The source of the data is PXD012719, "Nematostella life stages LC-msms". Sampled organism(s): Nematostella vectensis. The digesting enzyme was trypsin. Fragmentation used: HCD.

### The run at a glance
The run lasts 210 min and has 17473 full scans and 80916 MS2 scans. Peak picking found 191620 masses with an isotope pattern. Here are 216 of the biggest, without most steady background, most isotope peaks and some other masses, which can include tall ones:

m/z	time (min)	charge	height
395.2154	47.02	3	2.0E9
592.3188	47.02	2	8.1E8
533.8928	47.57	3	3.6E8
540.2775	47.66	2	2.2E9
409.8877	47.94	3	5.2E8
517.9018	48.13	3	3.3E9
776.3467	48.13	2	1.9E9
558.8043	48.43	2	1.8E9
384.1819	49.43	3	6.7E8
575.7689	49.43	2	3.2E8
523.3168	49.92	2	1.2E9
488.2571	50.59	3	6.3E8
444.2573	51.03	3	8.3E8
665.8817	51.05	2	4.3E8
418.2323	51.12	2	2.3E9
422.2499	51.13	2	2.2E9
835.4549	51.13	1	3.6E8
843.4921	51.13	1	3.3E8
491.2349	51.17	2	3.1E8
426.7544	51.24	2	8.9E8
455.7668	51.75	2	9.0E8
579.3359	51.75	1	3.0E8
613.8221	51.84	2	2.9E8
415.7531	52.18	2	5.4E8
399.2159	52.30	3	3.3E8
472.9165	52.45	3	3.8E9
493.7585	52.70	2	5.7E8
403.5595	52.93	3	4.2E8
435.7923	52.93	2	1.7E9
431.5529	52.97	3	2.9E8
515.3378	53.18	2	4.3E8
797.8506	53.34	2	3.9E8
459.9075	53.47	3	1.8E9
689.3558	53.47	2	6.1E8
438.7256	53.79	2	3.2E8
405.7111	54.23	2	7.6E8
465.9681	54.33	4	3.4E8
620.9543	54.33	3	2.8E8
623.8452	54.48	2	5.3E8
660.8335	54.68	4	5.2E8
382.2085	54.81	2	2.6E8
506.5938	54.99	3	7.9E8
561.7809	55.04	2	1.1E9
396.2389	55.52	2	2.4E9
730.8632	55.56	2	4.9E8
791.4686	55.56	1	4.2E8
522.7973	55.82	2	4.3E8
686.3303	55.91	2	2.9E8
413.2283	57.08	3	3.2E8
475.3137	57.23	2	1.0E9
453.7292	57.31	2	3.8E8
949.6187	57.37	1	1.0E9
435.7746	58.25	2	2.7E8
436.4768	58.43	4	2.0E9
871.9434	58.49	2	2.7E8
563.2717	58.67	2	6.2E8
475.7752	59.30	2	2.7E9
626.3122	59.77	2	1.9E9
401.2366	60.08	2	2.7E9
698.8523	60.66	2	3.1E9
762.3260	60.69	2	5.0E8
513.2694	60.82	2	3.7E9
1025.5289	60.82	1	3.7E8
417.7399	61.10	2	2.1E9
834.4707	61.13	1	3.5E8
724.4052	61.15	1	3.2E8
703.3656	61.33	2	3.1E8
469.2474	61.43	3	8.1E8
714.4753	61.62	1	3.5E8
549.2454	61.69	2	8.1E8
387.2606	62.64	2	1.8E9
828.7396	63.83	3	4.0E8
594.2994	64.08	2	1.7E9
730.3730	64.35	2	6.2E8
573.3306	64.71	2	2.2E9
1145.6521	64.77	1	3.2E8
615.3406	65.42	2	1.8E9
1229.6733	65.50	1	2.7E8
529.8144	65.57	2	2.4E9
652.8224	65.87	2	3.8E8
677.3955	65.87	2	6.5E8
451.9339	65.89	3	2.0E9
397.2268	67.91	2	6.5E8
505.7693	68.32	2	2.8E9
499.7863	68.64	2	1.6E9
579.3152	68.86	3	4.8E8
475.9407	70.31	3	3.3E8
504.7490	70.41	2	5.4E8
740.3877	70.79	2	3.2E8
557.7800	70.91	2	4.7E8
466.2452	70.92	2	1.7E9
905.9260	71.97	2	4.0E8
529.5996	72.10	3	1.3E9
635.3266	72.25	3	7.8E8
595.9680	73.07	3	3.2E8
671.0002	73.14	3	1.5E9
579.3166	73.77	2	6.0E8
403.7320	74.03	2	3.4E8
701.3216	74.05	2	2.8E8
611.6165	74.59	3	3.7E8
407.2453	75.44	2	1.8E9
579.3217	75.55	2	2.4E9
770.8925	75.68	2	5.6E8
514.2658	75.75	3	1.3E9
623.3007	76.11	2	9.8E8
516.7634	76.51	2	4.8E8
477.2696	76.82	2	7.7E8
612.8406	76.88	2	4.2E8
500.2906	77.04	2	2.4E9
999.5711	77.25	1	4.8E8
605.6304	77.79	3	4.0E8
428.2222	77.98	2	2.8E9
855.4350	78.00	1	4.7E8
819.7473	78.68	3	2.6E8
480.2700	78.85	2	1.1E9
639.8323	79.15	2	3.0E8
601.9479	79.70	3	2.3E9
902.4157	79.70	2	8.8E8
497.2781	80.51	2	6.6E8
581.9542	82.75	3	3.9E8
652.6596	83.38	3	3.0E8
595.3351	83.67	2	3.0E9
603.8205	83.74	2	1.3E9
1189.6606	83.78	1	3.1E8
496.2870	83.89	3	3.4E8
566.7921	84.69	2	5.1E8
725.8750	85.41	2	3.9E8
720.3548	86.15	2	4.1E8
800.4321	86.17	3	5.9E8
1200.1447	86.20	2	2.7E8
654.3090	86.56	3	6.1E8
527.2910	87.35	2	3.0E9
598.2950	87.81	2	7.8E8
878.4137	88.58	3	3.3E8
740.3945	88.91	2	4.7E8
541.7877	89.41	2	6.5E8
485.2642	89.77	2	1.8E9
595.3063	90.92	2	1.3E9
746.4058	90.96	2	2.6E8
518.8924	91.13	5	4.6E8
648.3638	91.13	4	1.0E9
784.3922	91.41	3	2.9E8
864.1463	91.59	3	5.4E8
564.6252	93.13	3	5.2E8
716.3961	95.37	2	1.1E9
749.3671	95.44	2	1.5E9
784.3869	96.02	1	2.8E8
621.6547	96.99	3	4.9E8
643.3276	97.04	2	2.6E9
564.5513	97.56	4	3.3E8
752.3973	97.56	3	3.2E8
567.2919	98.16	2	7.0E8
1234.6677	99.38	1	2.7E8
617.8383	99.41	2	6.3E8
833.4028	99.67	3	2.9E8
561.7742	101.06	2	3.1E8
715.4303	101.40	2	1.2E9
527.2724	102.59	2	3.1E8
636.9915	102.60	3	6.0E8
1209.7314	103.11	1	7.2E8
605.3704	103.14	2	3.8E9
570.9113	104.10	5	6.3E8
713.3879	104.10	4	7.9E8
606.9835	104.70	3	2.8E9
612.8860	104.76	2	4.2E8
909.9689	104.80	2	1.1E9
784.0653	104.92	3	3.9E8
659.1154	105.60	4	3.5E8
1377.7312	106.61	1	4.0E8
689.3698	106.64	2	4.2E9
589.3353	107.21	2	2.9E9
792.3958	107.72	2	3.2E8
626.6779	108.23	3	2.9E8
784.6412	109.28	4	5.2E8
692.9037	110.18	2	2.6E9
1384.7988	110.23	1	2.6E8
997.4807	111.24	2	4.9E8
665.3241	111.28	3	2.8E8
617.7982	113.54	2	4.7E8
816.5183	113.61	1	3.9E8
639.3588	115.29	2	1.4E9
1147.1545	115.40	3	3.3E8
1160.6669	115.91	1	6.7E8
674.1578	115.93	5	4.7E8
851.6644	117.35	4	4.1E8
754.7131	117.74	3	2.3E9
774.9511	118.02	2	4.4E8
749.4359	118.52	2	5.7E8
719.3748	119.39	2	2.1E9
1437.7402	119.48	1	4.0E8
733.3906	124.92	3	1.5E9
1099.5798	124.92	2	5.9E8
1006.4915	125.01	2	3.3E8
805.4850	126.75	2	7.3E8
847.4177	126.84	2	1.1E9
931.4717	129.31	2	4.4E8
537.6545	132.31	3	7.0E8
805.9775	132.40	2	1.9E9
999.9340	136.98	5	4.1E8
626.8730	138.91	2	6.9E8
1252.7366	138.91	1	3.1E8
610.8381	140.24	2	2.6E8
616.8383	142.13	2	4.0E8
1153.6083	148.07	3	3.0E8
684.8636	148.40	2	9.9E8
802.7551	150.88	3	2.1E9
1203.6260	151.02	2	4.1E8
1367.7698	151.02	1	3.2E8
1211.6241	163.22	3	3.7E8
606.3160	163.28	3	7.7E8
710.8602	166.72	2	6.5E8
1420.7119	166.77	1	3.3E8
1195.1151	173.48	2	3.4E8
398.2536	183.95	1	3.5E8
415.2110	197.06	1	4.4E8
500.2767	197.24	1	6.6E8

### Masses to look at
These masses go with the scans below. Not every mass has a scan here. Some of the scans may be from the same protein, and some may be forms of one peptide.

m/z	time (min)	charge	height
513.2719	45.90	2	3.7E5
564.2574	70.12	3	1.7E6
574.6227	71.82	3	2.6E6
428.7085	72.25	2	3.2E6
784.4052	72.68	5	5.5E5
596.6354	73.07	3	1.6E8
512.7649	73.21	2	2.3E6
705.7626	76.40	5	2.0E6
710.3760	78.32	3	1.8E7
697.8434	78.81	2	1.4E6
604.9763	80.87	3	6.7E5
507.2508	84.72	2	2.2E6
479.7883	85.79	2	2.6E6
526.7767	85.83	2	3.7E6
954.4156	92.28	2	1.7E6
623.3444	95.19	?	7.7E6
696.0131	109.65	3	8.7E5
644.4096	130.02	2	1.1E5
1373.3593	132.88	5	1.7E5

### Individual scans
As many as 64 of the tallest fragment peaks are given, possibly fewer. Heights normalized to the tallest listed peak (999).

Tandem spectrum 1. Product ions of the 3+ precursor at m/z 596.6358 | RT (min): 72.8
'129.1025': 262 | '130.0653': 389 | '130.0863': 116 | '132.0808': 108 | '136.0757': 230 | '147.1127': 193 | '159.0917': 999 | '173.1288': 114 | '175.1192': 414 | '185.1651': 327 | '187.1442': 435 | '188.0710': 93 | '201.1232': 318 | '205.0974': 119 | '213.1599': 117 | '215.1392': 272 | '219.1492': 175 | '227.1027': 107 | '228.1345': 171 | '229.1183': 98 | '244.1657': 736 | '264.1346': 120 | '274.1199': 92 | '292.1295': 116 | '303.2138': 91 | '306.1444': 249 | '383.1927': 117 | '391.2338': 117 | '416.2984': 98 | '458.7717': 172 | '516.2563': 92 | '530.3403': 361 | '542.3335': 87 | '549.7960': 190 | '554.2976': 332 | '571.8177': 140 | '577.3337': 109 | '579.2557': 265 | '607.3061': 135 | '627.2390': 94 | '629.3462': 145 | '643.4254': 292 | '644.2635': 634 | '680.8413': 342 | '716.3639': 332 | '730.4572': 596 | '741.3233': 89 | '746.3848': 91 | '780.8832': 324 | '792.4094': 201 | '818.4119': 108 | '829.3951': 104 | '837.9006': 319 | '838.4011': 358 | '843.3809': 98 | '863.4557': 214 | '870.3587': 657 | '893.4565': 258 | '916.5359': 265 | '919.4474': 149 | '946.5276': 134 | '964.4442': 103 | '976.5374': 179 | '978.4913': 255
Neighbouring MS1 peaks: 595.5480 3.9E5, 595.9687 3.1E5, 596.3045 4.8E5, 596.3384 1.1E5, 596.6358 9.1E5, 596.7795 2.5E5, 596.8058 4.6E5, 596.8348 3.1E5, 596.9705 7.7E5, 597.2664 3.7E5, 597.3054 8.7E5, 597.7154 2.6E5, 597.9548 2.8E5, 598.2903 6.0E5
Likeliest peptide: unassigned

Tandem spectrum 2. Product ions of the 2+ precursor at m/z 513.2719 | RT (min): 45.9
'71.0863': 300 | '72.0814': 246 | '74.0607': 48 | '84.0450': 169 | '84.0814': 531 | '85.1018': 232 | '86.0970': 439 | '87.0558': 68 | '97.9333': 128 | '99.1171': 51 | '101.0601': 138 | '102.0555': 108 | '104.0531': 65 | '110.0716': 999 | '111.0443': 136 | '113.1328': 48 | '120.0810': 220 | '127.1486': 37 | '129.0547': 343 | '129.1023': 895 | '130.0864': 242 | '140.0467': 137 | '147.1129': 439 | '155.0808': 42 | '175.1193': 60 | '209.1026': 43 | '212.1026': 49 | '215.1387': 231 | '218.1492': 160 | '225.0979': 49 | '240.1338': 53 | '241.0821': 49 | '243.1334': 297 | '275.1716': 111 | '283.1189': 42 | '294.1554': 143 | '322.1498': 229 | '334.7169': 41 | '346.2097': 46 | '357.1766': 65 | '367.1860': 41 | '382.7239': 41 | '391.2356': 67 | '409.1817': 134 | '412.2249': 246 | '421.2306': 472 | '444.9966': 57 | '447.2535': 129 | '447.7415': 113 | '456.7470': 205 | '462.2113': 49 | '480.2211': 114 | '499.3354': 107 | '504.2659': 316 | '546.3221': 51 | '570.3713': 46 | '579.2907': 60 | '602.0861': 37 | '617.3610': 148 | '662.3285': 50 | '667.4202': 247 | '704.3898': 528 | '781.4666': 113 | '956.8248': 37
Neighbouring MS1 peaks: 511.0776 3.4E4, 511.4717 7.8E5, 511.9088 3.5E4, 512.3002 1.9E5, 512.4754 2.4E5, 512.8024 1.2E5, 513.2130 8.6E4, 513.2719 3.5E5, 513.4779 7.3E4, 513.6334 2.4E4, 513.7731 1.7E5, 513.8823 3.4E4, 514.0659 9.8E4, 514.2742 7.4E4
Likeliest peptide: (+42.01)-AAHSAVTAGAK, high
Assignments:
immonium V	72.0814
immonium T	74.0607
immonium K-NH3	84.0814
immonium H	110.0716
y(1)-H2O	129.1023
y(1)-NH3	130.0864
y(1)	147.1129
internal AH	209.1026
y(2)	218.1492
internal HS	225.0979
y(3)	275.1716
a(3)	294.1554
b(3)	322.1498
y(4)	346.2097
b(8)-H2O^2	367.1860
b(4)	409.1817
y(9)-H2O^2	412.2249
y(9)^2	421.2306
y(5)	447.2535
y(10)-H2O^2	447.7415
y(10)^2	456.7470
b(5)-H2O	462.2113
b(5)	480.2211
precursor-H2O^2	504.2659
y(6)	546.3221
b(6)	579.2907
y(7)	617.3610
b(7)-H2O	662.3285
y(8)	704.3898

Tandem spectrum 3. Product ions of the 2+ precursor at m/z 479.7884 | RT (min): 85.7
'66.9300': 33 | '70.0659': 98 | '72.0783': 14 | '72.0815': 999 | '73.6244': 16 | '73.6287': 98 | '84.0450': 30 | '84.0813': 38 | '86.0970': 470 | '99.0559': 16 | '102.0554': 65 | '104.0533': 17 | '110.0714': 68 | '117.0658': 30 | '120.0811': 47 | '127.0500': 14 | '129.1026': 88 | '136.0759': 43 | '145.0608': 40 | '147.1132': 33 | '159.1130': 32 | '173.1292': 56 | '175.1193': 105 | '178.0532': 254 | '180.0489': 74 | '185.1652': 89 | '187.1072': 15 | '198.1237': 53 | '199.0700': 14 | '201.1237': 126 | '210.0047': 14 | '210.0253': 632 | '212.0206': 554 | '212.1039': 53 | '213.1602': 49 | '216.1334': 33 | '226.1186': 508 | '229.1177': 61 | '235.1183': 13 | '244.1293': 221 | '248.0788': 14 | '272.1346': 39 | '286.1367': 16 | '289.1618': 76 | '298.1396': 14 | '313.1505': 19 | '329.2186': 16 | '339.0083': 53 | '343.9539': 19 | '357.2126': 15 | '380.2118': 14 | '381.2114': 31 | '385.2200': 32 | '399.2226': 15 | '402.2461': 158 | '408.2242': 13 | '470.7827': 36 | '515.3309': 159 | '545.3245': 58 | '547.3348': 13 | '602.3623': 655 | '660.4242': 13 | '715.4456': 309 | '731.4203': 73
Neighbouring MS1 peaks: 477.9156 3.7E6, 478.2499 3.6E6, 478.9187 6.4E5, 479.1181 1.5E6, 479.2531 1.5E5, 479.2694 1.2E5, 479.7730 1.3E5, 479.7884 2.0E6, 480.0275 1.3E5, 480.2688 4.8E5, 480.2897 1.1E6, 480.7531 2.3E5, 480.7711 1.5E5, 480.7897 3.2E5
Likeliest peptide: (+57.02)-SVIDAIRK, low or IDLTLLNR via the M+1 peak, very low
Assignments for the leading candidate:
immonium V	72.0815
immonium K-NH3	84.0813
immonium L/I	86.0970
a(1)	117.0658
y(1)-H2O	129.1026
b(1)	145.0608
y(1)	147.1132
internal VI-CO	185.1652
internal ID-CO	201.1237
internal VI	213.1602
a(2)	216.1334
b(2)-H2O	226.1186
internal ID	229.1177
b(2)	244.1293
a(3)	329.2186
b(3)	357.2126
internal VIDA	399.2226
precursor-H2O^2	470.7827
y(5)	602.3623
y(6)	715.4456

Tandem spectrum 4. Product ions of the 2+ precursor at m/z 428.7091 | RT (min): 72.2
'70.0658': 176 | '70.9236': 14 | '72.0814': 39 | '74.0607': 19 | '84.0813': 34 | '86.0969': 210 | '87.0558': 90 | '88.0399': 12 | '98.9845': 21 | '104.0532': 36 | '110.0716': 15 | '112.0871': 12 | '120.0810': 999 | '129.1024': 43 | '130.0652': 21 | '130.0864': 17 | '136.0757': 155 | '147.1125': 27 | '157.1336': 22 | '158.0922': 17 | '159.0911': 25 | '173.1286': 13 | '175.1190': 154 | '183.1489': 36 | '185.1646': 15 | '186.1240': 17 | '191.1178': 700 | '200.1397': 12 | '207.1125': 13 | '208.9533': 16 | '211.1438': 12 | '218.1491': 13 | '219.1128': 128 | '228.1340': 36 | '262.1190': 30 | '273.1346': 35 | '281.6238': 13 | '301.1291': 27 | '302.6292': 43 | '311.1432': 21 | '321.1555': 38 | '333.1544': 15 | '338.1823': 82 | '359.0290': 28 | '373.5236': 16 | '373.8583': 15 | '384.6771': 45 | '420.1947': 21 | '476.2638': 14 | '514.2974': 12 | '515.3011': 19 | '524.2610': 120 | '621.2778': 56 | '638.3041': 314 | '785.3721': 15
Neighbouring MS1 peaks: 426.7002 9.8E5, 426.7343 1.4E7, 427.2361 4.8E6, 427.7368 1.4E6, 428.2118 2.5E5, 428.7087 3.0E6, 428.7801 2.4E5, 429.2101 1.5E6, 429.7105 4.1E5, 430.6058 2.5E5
Likeliest peptide: FANMVM(+15.99)K, low or FANM(+15.99)VMK, very low
Assignments for the leading candidate:
immonium V	72.0814
immonium K-NH3	84.0813
immonium N	87.0558
immonium M	104.0532
immonium F	120.0810
y(1)-H2O	129.1024
y(1)-NH3	130.0864
y(1)	147.1125
a(2)	191.1178
b(2)	219.1128
y(5)-NH3^2	311.1432
b(3)	333.1544
precursor-NH3^2	420.1947
y(4)	524.2610
y(5)-NH3	621.2778
y(5)	638.3041

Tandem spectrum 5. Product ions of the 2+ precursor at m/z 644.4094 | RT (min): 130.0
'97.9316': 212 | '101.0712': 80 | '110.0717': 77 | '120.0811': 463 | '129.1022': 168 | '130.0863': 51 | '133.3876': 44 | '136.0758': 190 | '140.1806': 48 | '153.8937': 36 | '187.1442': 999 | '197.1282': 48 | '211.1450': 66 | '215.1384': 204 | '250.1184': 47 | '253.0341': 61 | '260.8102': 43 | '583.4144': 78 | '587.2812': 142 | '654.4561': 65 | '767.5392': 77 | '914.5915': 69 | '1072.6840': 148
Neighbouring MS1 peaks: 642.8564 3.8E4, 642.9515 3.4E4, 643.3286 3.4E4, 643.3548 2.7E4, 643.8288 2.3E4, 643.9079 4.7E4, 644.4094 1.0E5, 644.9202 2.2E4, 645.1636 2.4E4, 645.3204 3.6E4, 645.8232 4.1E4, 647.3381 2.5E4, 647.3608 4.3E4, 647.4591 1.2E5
Likeliest peptide: TIGTFLAPLLLK via the M+1 peak, fairly high
Assignments:
immonium F	120.0811
y(1)-H2O	129.1022
y(1)-NH3	130.0863
a(2)	187.1442
b(2)-H2O	197.1282
internal PL	211.1450
b(2)	215.1384
y(5)	583.4144
y(6)	654.4561
y(7)	767.5392
y(8)	914.5915
y(10)	1072.6840

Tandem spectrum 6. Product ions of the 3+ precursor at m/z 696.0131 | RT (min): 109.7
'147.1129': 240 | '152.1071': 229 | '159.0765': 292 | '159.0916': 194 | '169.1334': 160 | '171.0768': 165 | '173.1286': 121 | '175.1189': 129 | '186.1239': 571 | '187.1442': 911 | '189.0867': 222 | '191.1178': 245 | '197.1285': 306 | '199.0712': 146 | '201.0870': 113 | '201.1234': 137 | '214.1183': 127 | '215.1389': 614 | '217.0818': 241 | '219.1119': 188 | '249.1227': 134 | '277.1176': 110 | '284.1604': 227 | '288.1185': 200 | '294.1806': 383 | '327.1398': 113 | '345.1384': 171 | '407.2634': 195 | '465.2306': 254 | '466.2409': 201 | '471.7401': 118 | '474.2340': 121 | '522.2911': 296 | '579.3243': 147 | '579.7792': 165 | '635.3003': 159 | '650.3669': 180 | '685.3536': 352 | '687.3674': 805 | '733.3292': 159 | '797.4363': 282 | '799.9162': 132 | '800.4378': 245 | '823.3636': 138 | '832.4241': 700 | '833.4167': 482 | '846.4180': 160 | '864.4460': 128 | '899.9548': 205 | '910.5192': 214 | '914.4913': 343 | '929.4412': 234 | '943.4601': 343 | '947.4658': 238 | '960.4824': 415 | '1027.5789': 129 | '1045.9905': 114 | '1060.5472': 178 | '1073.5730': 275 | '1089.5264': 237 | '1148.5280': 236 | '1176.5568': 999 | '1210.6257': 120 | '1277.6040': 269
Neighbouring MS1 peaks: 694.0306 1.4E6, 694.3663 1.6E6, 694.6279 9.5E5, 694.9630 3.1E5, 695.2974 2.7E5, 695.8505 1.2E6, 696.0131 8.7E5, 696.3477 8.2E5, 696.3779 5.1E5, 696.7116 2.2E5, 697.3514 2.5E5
Likeliest peptide: TGEAESITSHYLFALGAYR, high
Assignments:
b(2)	159.0765
y(1)	175.1189
b(3)	288.1185
y(4)	466.2409
y(5)	579.3243
y(6)	650.3669
y(7)	797.4363
y(14)^2	799.9162
y(15)^2	864.4460
y(16)^2	899.9548
y(8)	910.5192
b(18)-H2O^2	947.4658
y(9)	1073.5730
y(10)	1210.6257

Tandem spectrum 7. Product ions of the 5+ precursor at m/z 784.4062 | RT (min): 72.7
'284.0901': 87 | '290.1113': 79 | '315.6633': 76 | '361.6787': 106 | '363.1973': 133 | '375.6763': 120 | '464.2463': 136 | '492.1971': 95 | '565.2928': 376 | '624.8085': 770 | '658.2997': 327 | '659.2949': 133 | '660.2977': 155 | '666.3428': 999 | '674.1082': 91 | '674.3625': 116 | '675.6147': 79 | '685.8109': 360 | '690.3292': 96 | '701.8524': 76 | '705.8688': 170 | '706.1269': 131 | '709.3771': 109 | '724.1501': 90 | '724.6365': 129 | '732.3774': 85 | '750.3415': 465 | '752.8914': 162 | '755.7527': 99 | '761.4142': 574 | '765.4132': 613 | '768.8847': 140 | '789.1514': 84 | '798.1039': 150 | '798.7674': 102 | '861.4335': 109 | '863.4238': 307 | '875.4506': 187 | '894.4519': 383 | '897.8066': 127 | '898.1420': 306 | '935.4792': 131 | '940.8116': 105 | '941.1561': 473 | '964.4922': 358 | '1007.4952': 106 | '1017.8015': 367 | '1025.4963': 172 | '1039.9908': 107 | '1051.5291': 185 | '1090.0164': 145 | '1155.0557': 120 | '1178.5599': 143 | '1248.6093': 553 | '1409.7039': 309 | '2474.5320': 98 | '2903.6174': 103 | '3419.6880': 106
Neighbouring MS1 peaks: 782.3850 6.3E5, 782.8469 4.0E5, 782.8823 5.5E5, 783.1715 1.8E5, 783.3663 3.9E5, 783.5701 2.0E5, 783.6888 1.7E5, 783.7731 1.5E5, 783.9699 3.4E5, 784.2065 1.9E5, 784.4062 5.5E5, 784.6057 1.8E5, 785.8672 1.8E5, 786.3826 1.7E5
Likeliest peptide: TYKTDRPVNSAALSPIKDHVVVGGGQEAMEVTTTSTR via the M+2 peak, fairly high
Assignments:
y(3)	363.1973
y(4)	464.2463
y(5)	565.2928
y(6)	666.3428
b(13)^2	709.3771
b(14)^2	752.8914
y(7)	765.4132
b(22)^3	798.1039
y(8)	894.4519
b(26)^3	897.8066
b(26)^3 iso1	898.1420
b(27)^3	940.8116
b(28)^3	964.4922
y(9)-H2O	1007.4952
y(9)	1025.4963

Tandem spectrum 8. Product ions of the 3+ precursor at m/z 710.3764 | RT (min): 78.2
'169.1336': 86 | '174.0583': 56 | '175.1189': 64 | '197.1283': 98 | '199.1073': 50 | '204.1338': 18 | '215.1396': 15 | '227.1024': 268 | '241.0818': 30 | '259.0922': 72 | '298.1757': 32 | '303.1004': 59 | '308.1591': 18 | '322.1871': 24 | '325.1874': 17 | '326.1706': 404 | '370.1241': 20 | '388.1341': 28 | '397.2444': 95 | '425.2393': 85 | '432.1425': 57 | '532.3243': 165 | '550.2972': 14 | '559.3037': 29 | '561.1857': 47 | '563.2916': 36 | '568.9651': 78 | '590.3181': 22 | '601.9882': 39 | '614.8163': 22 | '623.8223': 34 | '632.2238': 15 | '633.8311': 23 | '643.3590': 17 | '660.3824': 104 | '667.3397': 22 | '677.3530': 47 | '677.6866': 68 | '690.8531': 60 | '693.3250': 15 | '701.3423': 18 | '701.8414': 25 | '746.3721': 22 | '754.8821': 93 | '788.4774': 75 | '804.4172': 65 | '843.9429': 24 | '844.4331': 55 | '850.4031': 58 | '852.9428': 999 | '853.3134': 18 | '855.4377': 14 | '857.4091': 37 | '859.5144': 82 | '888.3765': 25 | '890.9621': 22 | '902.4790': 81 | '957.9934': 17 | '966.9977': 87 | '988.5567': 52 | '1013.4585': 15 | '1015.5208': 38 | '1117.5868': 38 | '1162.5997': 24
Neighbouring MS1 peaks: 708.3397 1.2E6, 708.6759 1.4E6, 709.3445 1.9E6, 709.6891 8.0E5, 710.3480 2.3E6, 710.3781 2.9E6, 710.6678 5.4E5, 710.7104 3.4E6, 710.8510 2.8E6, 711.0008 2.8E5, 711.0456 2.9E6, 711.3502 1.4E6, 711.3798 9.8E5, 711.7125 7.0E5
Likeliest peptide: VPEVPVQNSPSYIRPSGFR, medium
Assignments:
a(2)	169.1336
y(1)	175.1189
b(2)	197.1283
internal PE-CO	199.1073
internal PE	227.1024
a(3)	298.1757
b(3)-H2O	308.1591
y(2)	322.1871
internal PVQ	325.1874
b(3)	326.1706
a(4)	397.2444
b(4)	425.2393
y(5)	563.2916
y(10)^2	590.3181
y(16)^3	601.9882
y(11)^2	633.8311
y(18)^3	677.3530
y(18)^3 iso1	677.6866
y(12)^2	690.8531
y(13)-NH3^2	746.3721
y(13)^2	754.8821
y(14)^2	804.4172
y(15)-H2O^2	843.9429
y(15)-NH3^2	844.4331
y(15)^2	852.9428
y(16)^2	902.4790
y(17)-H2O^2	957.9934
y(17)^2	966.9977
y(18)^2	1015.5208
y(10)-NH3	1162.5997

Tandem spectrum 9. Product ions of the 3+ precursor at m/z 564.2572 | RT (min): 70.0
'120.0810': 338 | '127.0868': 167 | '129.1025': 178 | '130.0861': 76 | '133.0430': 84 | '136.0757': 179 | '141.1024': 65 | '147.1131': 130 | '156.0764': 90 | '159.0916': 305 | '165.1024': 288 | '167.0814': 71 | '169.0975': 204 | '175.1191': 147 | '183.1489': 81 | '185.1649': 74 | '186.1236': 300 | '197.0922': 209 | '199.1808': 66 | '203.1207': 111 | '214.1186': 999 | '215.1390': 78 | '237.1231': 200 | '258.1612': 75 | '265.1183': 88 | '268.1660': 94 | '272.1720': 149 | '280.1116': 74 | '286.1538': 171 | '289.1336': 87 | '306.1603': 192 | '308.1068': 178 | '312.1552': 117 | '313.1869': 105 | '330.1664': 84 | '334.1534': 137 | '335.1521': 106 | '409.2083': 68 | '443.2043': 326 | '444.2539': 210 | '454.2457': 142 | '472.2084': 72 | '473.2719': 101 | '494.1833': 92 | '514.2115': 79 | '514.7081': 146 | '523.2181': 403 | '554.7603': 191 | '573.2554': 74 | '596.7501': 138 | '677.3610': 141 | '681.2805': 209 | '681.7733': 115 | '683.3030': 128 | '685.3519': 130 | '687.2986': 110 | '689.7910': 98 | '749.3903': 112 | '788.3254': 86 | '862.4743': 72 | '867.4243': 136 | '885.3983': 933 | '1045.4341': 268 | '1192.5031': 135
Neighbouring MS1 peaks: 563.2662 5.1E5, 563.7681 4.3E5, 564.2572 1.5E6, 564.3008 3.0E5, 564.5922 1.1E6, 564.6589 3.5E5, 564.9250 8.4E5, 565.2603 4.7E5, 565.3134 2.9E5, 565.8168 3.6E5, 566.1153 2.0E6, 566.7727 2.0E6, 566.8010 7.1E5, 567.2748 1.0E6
Likeliest peptide: VNVWFC(+57.02)PTNTHC(+57.02)R, high
Assignments:
immonium F	120.0810
immonium C(cam)	133.0430
immonium W	159.0916
y(1)	175.1191
a(2)	186.1236
b(2)-NH3	197.0922
b(2)	214.1186
internal VW-CO	258.1612
internal FC(+57.02)-CO	280.1116
internal VW	286.1538
internal WF-CO	306.1603
internal FC(+57.02)	308.1068
b(3)	313.1869
internal WF	334.1534
y(2)	335.1521
y(7)^2	443.2043
y(3)	472.2084
internal WFC(+57.02)	494.1833
y(8)-H2O^2	514.2115
y(8)-NH3^2	514.7081
y(8)^2	523.2181
y(4)	573.2554
y(9)^2	596.7501
y(10)-NH3^2	681.2805
y(5)	687.2986
y(10)^2	689.7910
y(7)	885.3983
y(8)	1045.4341
y(9)	1192.5031

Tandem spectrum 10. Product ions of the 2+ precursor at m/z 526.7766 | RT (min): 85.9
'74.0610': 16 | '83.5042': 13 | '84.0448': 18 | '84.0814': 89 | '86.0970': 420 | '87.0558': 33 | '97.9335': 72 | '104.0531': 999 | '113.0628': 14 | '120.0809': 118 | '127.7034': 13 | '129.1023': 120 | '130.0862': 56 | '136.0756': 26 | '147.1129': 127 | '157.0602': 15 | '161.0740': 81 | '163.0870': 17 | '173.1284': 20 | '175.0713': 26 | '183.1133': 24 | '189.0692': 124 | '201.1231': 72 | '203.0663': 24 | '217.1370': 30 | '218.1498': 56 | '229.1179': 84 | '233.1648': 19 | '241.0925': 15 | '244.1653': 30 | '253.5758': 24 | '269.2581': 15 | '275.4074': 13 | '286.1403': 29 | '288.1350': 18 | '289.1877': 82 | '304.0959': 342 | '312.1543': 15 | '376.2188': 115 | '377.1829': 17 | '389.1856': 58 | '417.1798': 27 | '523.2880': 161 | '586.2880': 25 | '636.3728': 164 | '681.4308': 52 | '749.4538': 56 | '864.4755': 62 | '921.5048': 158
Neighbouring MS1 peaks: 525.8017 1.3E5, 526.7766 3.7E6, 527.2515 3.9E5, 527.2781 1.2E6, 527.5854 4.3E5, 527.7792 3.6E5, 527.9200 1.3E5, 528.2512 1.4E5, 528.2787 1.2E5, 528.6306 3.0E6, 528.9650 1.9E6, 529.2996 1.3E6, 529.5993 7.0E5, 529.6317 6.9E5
Likeliest peptide: MGDLLFSAAK, high
Assignments:
immonium K-NH3	84.0814
immonium L/I	86.0970
immonium M	104.0531
immonium F	120.0809
y(1)-H2O	129.1023
y(1)-NH3	130.0862
y(1)	147.1129
a(2)	161.0740
b(2)	189.0692
y(2)-NH3	201.1231
y(2)	218.1498
internal DL	229.1179
internal GDL	286.1403
y(3)	289.1877
b(3)	304.0959
y(4)	376.2188
internal FSAA	377.1829
a(4)	389.1856
b(4)	417.1798
y(5)	523.2880
y(6)	636.3728
y(7)	749.4538
y(8)	864.4755
y(9)	921.5048

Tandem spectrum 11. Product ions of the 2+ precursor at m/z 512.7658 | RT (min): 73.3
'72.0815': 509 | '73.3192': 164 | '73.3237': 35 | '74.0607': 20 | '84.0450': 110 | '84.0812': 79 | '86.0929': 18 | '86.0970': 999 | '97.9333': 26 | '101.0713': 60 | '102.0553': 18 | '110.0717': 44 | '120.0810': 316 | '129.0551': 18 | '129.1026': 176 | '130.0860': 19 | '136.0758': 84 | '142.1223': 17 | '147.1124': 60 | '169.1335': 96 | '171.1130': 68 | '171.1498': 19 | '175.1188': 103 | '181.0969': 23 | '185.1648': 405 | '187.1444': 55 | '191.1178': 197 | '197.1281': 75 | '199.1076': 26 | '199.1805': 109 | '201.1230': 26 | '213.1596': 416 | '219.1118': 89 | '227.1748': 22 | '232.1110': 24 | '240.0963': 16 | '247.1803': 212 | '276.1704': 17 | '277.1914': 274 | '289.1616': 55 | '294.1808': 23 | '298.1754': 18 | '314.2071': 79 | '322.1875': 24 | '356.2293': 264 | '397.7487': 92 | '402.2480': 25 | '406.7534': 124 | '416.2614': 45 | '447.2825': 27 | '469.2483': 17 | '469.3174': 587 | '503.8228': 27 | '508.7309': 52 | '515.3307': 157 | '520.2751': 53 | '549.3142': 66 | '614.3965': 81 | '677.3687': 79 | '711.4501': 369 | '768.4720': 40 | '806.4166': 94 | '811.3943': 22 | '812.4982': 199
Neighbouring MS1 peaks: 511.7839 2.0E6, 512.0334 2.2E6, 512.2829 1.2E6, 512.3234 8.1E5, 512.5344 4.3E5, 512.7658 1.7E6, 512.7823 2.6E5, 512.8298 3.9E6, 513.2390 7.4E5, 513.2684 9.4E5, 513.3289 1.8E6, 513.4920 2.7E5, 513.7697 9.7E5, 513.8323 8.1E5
Likeliest peptide: AFEQFINR, high
Assignments:
immonium E-H2O	84.0450
immonium L/I	86.0970
immonium Q	101.0713
immonium E	102.0553
immonium F	120.0810
y(1)	175.1188
a(2)	191.1178
b(2)	219.1118
y(2)	289.1616
y(3)	402.2480
y(4)	549.3142
y(5)	677.3687
y(6)	806.4166

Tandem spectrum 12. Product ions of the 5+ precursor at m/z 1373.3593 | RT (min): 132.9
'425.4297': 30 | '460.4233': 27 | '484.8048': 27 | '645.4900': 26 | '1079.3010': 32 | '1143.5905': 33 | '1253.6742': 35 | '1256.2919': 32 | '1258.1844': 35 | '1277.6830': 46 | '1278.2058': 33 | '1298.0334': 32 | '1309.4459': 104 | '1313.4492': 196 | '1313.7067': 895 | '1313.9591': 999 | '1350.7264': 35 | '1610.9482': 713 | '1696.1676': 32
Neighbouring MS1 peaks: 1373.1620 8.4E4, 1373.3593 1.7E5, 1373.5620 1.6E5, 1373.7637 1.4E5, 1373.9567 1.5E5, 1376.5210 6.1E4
Likeliest peptide: no peptide assigned

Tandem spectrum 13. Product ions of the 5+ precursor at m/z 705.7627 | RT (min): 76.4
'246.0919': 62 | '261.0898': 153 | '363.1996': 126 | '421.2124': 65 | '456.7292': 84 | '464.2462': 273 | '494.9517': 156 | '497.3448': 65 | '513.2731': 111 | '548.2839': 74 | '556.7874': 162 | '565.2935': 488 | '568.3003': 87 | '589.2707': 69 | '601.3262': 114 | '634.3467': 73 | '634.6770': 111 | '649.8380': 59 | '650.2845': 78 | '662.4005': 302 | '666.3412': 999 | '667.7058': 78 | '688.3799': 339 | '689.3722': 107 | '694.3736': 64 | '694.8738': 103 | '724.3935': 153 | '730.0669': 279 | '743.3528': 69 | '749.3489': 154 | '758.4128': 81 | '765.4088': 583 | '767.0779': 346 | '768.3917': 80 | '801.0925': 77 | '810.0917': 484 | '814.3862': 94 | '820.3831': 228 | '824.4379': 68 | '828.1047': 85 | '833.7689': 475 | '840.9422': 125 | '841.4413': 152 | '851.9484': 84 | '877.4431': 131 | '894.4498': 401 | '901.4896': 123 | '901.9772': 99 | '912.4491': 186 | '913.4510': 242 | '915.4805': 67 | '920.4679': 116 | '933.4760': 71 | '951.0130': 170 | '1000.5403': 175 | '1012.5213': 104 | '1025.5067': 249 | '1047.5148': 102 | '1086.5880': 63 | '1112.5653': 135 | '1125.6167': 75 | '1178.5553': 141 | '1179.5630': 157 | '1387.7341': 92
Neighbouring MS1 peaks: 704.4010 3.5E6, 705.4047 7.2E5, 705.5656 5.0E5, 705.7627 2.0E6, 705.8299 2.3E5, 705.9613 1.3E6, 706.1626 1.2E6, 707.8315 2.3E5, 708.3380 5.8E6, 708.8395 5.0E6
Likeliest peptide: TDRPVNSAALSPIKDHVVVGGGQEAMEVTTTSTR via the M+1 peak, high
Assignments:
internal ME	261.0898
y(3)	363.1996
b(8)^2	421.2124
b(9)^2	456.7292
y(4)	464.2462
b(10)^2	513.2731
b(11)^2	556.7874
y(5)	565.2935
b(16)^3	568.3003
b(17)^3	601.3262
b(18)^3	634.3467
b(18)^3 iso1	634.6770
y(6)	666.3412
b(22)^3	724.3935
y(7)	765.4088
b(23)^3	767.0779
b(24)^3	810.0917
b(25)^3	833.7689
b(16)^2	851.9484
b(26)^3	877.4431
y(8)	894.4498
b(17)^2	901.4896
b(9)	912.4491
b(9) iso1	913.4510
b(27)^3	920.4679
b(18)^2	951.0130
b(19)^2	1000.5403
y(9)	1025.5067
b(11)	1112.5653

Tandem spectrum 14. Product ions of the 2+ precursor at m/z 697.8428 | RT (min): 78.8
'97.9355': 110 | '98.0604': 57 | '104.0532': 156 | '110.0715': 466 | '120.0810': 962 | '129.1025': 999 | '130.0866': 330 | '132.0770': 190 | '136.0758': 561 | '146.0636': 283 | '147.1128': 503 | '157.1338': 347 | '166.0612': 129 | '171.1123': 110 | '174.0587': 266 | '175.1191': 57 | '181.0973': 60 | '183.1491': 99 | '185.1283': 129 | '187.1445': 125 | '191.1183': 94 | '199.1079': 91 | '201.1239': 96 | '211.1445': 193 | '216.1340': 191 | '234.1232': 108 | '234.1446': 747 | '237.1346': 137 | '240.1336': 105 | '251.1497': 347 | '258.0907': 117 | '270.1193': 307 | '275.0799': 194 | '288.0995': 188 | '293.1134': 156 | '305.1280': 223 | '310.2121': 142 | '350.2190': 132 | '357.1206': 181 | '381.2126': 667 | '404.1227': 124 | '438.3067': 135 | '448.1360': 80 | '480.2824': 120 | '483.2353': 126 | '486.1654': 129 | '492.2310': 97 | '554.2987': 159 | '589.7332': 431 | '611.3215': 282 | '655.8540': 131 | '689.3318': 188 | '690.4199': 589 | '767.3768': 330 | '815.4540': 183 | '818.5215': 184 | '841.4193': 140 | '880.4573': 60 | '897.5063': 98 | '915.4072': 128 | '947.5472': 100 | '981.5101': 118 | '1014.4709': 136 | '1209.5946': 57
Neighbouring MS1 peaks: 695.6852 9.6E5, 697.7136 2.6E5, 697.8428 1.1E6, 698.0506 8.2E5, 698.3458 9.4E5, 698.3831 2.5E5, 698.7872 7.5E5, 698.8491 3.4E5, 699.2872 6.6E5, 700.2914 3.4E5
Likeliest peptide: (+42.01)-MNC(+57.02)EKPLVFSK, high
Assignments:
immonium M	104.0532
immonium F	120.0810
y(1)-H2O	129.1025
y(1)-NH3	130.0866
a(1)	146.0636
y(1)	147.1128
b(1)	174.0587
internal PL-CO	183.1491
internal PL	211.1445
y(2)-H2O	216.1340
y(2)	234.1446
internal NC(+57.02)	275.0799
b(2)	288.0995
internal PLV	310.2121
y(3)	381.2126
internal NC(+57.02)E	404.1227
internal KPLV	438.3067
b(3)	448.1360
y(4)	480.2824
y(9)^2	554.2987
y(10)^2	611.3215
precursor-NH3^2	689.3318
y(6)	690.4199
y(7)	818.5215
b(7)	915.4072
y(8)	947.5472
b(8)	1014.4709

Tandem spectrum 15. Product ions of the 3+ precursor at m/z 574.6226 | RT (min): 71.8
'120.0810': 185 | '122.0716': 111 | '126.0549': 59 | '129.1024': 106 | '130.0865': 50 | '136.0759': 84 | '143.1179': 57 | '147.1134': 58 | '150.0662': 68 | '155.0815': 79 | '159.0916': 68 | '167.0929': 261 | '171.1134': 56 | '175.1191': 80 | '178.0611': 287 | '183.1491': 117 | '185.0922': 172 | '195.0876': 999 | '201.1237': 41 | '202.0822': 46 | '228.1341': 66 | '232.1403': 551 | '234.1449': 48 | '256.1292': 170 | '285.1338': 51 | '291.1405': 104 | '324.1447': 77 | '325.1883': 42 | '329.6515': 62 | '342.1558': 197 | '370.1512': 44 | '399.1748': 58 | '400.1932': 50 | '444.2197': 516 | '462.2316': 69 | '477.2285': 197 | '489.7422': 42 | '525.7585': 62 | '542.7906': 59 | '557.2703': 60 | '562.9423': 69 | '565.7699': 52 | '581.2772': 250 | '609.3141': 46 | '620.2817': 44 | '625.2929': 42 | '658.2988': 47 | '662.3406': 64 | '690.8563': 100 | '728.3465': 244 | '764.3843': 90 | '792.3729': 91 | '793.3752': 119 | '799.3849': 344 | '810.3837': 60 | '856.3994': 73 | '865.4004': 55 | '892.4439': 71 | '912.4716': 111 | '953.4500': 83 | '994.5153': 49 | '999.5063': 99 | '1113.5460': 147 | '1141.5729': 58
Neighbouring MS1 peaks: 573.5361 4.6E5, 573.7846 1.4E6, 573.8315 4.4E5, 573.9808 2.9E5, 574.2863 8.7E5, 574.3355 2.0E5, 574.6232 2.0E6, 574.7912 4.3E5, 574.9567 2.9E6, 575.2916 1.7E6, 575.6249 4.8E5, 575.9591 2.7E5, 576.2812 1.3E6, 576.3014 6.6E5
Likeliest peptide: GHFGPINSLAFHPDGR, high
Assignments:
immonium F	120.0810
internal GP	155.0815
a(2)	167.0929
y(1)	175.1191
b(2)	195.0876
internal SL	201.1237
internal NS	202.0822
internal IN	228.1341
y(2)	232.1403
internal HF	285.1338
y(5)^2	291.1405
b(3)-H2O	324.1447
internal PIN	325.1883
b(3)	342.1558
b(4)	399.1748
y(7)^2	400.1932
y(4)	444.2197
b(9)^2	462.2316
y(10)^2	557.2703
y(5)	581.2772
b(6)	609.3141
y(12)^2	662.3406
y(13)^2	690.8563
y(6)	728.3465
y(14)^2	764.3843
b(8)-H2O	792.3729
b(8)-NH3	793.3752
y(7)	799.3849
b(8)	810.3837
y(8)	912.4716
b(10)	994.5153
y(9)	999.5063
y(10)	1113.5460
b(11)	1141.5729

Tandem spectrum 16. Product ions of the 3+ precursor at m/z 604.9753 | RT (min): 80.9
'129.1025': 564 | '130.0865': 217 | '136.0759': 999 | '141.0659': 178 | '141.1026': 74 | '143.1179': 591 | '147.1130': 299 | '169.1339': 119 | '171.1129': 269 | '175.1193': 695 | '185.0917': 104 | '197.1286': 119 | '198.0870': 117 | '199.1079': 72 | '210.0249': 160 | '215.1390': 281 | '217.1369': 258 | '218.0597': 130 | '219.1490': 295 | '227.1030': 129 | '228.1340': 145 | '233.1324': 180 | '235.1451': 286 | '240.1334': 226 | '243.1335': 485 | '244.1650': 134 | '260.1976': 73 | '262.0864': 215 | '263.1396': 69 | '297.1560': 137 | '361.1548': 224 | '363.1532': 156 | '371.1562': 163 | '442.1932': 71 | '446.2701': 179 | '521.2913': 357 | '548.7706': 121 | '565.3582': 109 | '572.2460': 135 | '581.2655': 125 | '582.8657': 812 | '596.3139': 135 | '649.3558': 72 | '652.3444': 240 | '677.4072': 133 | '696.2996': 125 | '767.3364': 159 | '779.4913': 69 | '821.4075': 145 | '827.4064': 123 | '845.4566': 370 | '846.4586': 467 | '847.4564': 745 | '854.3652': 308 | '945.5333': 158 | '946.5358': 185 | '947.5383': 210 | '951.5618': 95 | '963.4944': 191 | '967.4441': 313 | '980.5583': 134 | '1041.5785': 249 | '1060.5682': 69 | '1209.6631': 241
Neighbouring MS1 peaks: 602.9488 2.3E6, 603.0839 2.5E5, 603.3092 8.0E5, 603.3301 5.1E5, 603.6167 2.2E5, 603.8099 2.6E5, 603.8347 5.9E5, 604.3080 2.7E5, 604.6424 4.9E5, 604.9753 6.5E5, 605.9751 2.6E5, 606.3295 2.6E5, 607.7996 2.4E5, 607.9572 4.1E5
Likeliest peptide: AVGC(+57.02)QSPAPFTHLLGEK via the M+1 peak, medium
Assignments:
y(1)-H2O	129.1025
y(1)-NH3	130.0865
a(2)	143.1179
y(1)	147.1130
b(2)	171.1129
b(3)	228.1340
y(9)^2	521.2913
y(15)^2	821.4075
y(9)	1041.5785
y(11)	1209.6631

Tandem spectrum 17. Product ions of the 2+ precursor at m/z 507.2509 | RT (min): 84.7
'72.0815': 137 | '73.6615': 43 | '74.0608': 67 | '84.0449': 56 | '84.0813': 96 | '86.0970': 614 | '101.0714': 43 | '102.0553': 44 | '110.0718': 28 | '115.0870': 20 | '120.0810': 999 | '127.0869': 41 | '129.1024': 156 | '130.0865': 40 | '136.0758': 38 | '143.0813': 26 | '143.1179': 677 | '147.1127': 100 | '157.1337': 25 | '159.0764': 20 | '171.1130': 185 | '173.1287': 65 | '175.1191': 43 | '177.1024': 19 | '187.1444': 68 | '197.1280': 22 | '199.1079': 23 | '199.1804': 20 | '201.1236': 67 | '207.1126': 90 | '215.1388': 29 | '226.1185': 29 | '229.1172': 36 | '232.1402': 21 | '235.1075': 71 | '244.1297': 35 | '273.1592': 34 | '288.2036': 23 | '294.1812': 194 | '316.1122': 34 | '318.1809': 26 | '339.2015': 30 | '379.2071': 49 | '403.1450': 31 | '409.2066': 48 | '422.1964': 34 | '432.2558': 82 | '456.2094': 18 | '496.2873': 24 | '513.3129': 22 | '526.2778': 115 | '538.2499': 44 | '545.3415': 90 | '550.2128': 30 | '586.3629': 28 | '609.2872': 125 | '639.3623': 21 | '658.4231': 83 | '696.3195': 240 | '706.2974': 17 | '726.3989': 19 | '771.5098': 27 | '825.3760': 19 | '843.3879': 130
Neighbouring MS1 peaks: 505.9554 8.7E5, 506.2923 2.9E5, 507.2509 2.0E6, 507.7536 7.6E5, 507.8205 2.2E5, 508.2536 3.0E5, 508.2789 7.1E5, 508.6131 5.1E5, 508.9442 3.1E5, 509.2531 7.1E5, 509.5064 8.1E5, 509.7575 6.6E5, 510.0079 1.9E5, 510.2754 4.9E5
Likeliest peptide: GLFSAEDFK, high
Assignments:
immonium E-H2O	84.0449
immonium K-NH3	84.0813
immonium L/I	86.0970
immonium E	102.0553
immonium F	120.0810
y(1)-H2O	129.1024
y(1)-NH3	130.0865
a(2)	143.1179
y(1)	147.1127
internal SA	159.0764
b(2)	171.1130
internal FS-CO	207.1126
internal FS	235.1075
y(2)	294.1812
internal AED	316.1122
b(3)	318.1809
internal SAED	403.1450
y(3)	409.2066
y(7)^2	422.1964
y(4)	538.2499
y(5)	609.2872
y(6)	696.3195
y(7)-H2O	825.3760
y(7)	843.3879
Likely co-fragmented peptide: AATLLIGSLR (2+, m/z 507.82): b(2) 143.0813, y(1) 175.1191, b(3) 244.1297, y(2) 288.2036, y(4) 432.2558, y(5) 545.3415, y(6) 658.4231, y(7) 771.5098

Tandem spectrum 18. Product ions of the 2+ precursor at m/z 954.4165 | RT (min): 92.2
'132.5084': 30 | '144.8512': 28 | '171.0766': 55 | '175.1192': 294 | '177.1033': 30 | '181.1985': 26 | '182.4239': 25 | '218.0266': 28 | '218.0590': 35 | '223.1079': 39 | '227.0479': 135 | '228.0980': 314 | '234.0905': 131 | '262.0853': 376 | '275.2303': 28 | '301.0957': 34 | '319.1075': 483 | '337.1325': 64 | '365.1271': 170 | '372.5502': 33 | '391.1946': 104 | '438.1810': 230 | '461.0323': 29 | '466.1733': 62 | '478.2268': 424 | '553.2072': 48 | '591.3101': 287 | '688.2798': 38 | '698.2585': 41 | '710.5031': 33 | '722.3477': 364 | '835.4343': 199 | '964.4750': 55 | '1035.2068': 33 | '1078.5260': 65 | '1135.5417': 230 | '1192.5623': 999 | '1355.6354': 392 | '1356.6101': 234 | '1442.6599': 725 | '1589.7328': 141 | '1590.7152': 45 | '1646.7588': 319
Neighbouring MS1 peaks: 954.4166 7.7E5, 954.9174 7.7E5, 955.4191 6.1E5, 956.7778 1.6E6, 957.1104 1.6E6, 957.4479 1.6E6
Likeliest peptide: TC(+57.02)GFSYGGNEIMLSTDR, high
Assignments:
y(1)	175.1192
internal C(+57.02)G	218.0590
a(2)	234.0905
b(2)	262.0853
b(3)-H2O	301.0957
b(3)	319.1075
internal C(+57.02)GF	365.1271
y(3)	391.1946
a(4)	438.1810
b(4)	466.1733
y(4)	478.2268
b(5)	553.2072
y(5)	591.3101
b(6)-H2O	698.2585
y(6)	722.3477
y(7)	835.4343
y(8)	964.4750
y(9)	1078.5260
y(10)	1135.5417
y(11)	1192.5623
y(12)	1355.6354
y(13)	1442.6599
y(14)	1589.7328
y(15)	1646.7588

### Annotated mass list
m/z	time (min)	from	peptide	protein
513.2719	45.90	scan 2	(+42.01)-AAHSAVTAGAK	V-type proton ATPase subunit F (A7RG58)
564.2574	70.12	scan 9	VNVWFC(+57.02)PTNTHC(+57.02)R	Uncharacterized protein (A7RPB9)
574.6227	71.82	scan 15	GHFGPINSLAFHPDGR	v1g239264
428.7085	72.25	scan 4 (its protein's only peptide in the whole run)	FANMVM(+15.99)K (uncertain)	Cytochrome P450 (A7SWV9), if the peptide is right (rests on one peptide)
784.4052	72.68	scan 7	TYKTDRPVNSAALSPIKDHVVVGGGQEAMEVTTTSTR via the M+2 peak	v1g239264
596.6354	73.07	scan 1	no label	-
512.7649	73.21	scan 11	AFEQFINR	V-type proton ATPase subunit F (A7RG58)
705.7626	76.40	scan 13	TDRPVNSAALSPIKDHVVVGGGQEAMEVTTTSTR via the M+1 peak	v1g239264
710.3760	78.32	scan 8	VPEVPVQNSPSYIRPSGFR (uncertain)	-
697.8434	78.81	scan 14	(+42.01)-MNC(+57.02)EKPLVFSK	Uncharacterized protein (A7RPB9)
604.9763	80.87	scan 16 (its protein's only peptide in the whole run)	AVGC(+57.02)QSPAPFTHLLGEK via the M+1 peak (uncertain)	tRNA (uracil(54)-C(5))-methyltransferase (A7RLV9), if the peptide is right (rests on one peptide)
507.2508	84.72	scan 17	GLFSAEDFK	V-type proton ATPase subunit F (A7RG58)
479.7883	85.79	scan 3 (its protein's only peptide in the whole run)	(+57.02)-SVIDAIRK (only a guess)	tRNA (uracil(54)-C(5))-methyltransferase (A7RLV9), if the peptide is right (rests on one peptide)
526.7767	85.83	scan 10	MGDLLFSAAK	v1g239264
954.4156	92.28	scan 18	TC(+57.02)GFSYGGNEIMLSTDR	v1g239264
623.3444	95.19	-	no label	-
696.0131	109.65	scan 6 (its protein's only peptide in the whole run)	TGEAESITSHYLFALGAYR	ER lumen protein-retaining receptor (A7RJJ4) (rests on one peptide)
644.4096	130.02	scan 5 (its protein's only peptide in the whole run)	TIGTFLAPLLLK via the M+1 peak	Proteasome-associated protein ECM29 homolog (A7S164) (rests on one peptide)
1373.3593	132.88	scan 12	no label	-

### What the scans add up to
- Scans 2, 11 and 17: 3 peptides of V-type proton ATPase subunit F (NEMVEDRAFT_v1g226158, A7RG58). These scans cover residues 2-12, 59-66 and 119-127 of its 127 residues.
- Scans 7, 10, 13, 15 and 18: 5 peptides of Eukaryotic translation initiation factor 3 subunit I (v1g239264, A7RM20). These scans cover residues 21-30, 98-114, 221-257 and 279-294 of its 321 residues.
- Scans 9 and 14: 2 peptides of Uncharacterized protein (NEMVEDRAFT_v1g239742, A7RPB9). These scans cover residues 2-12 and 144-156 of its 237 residues.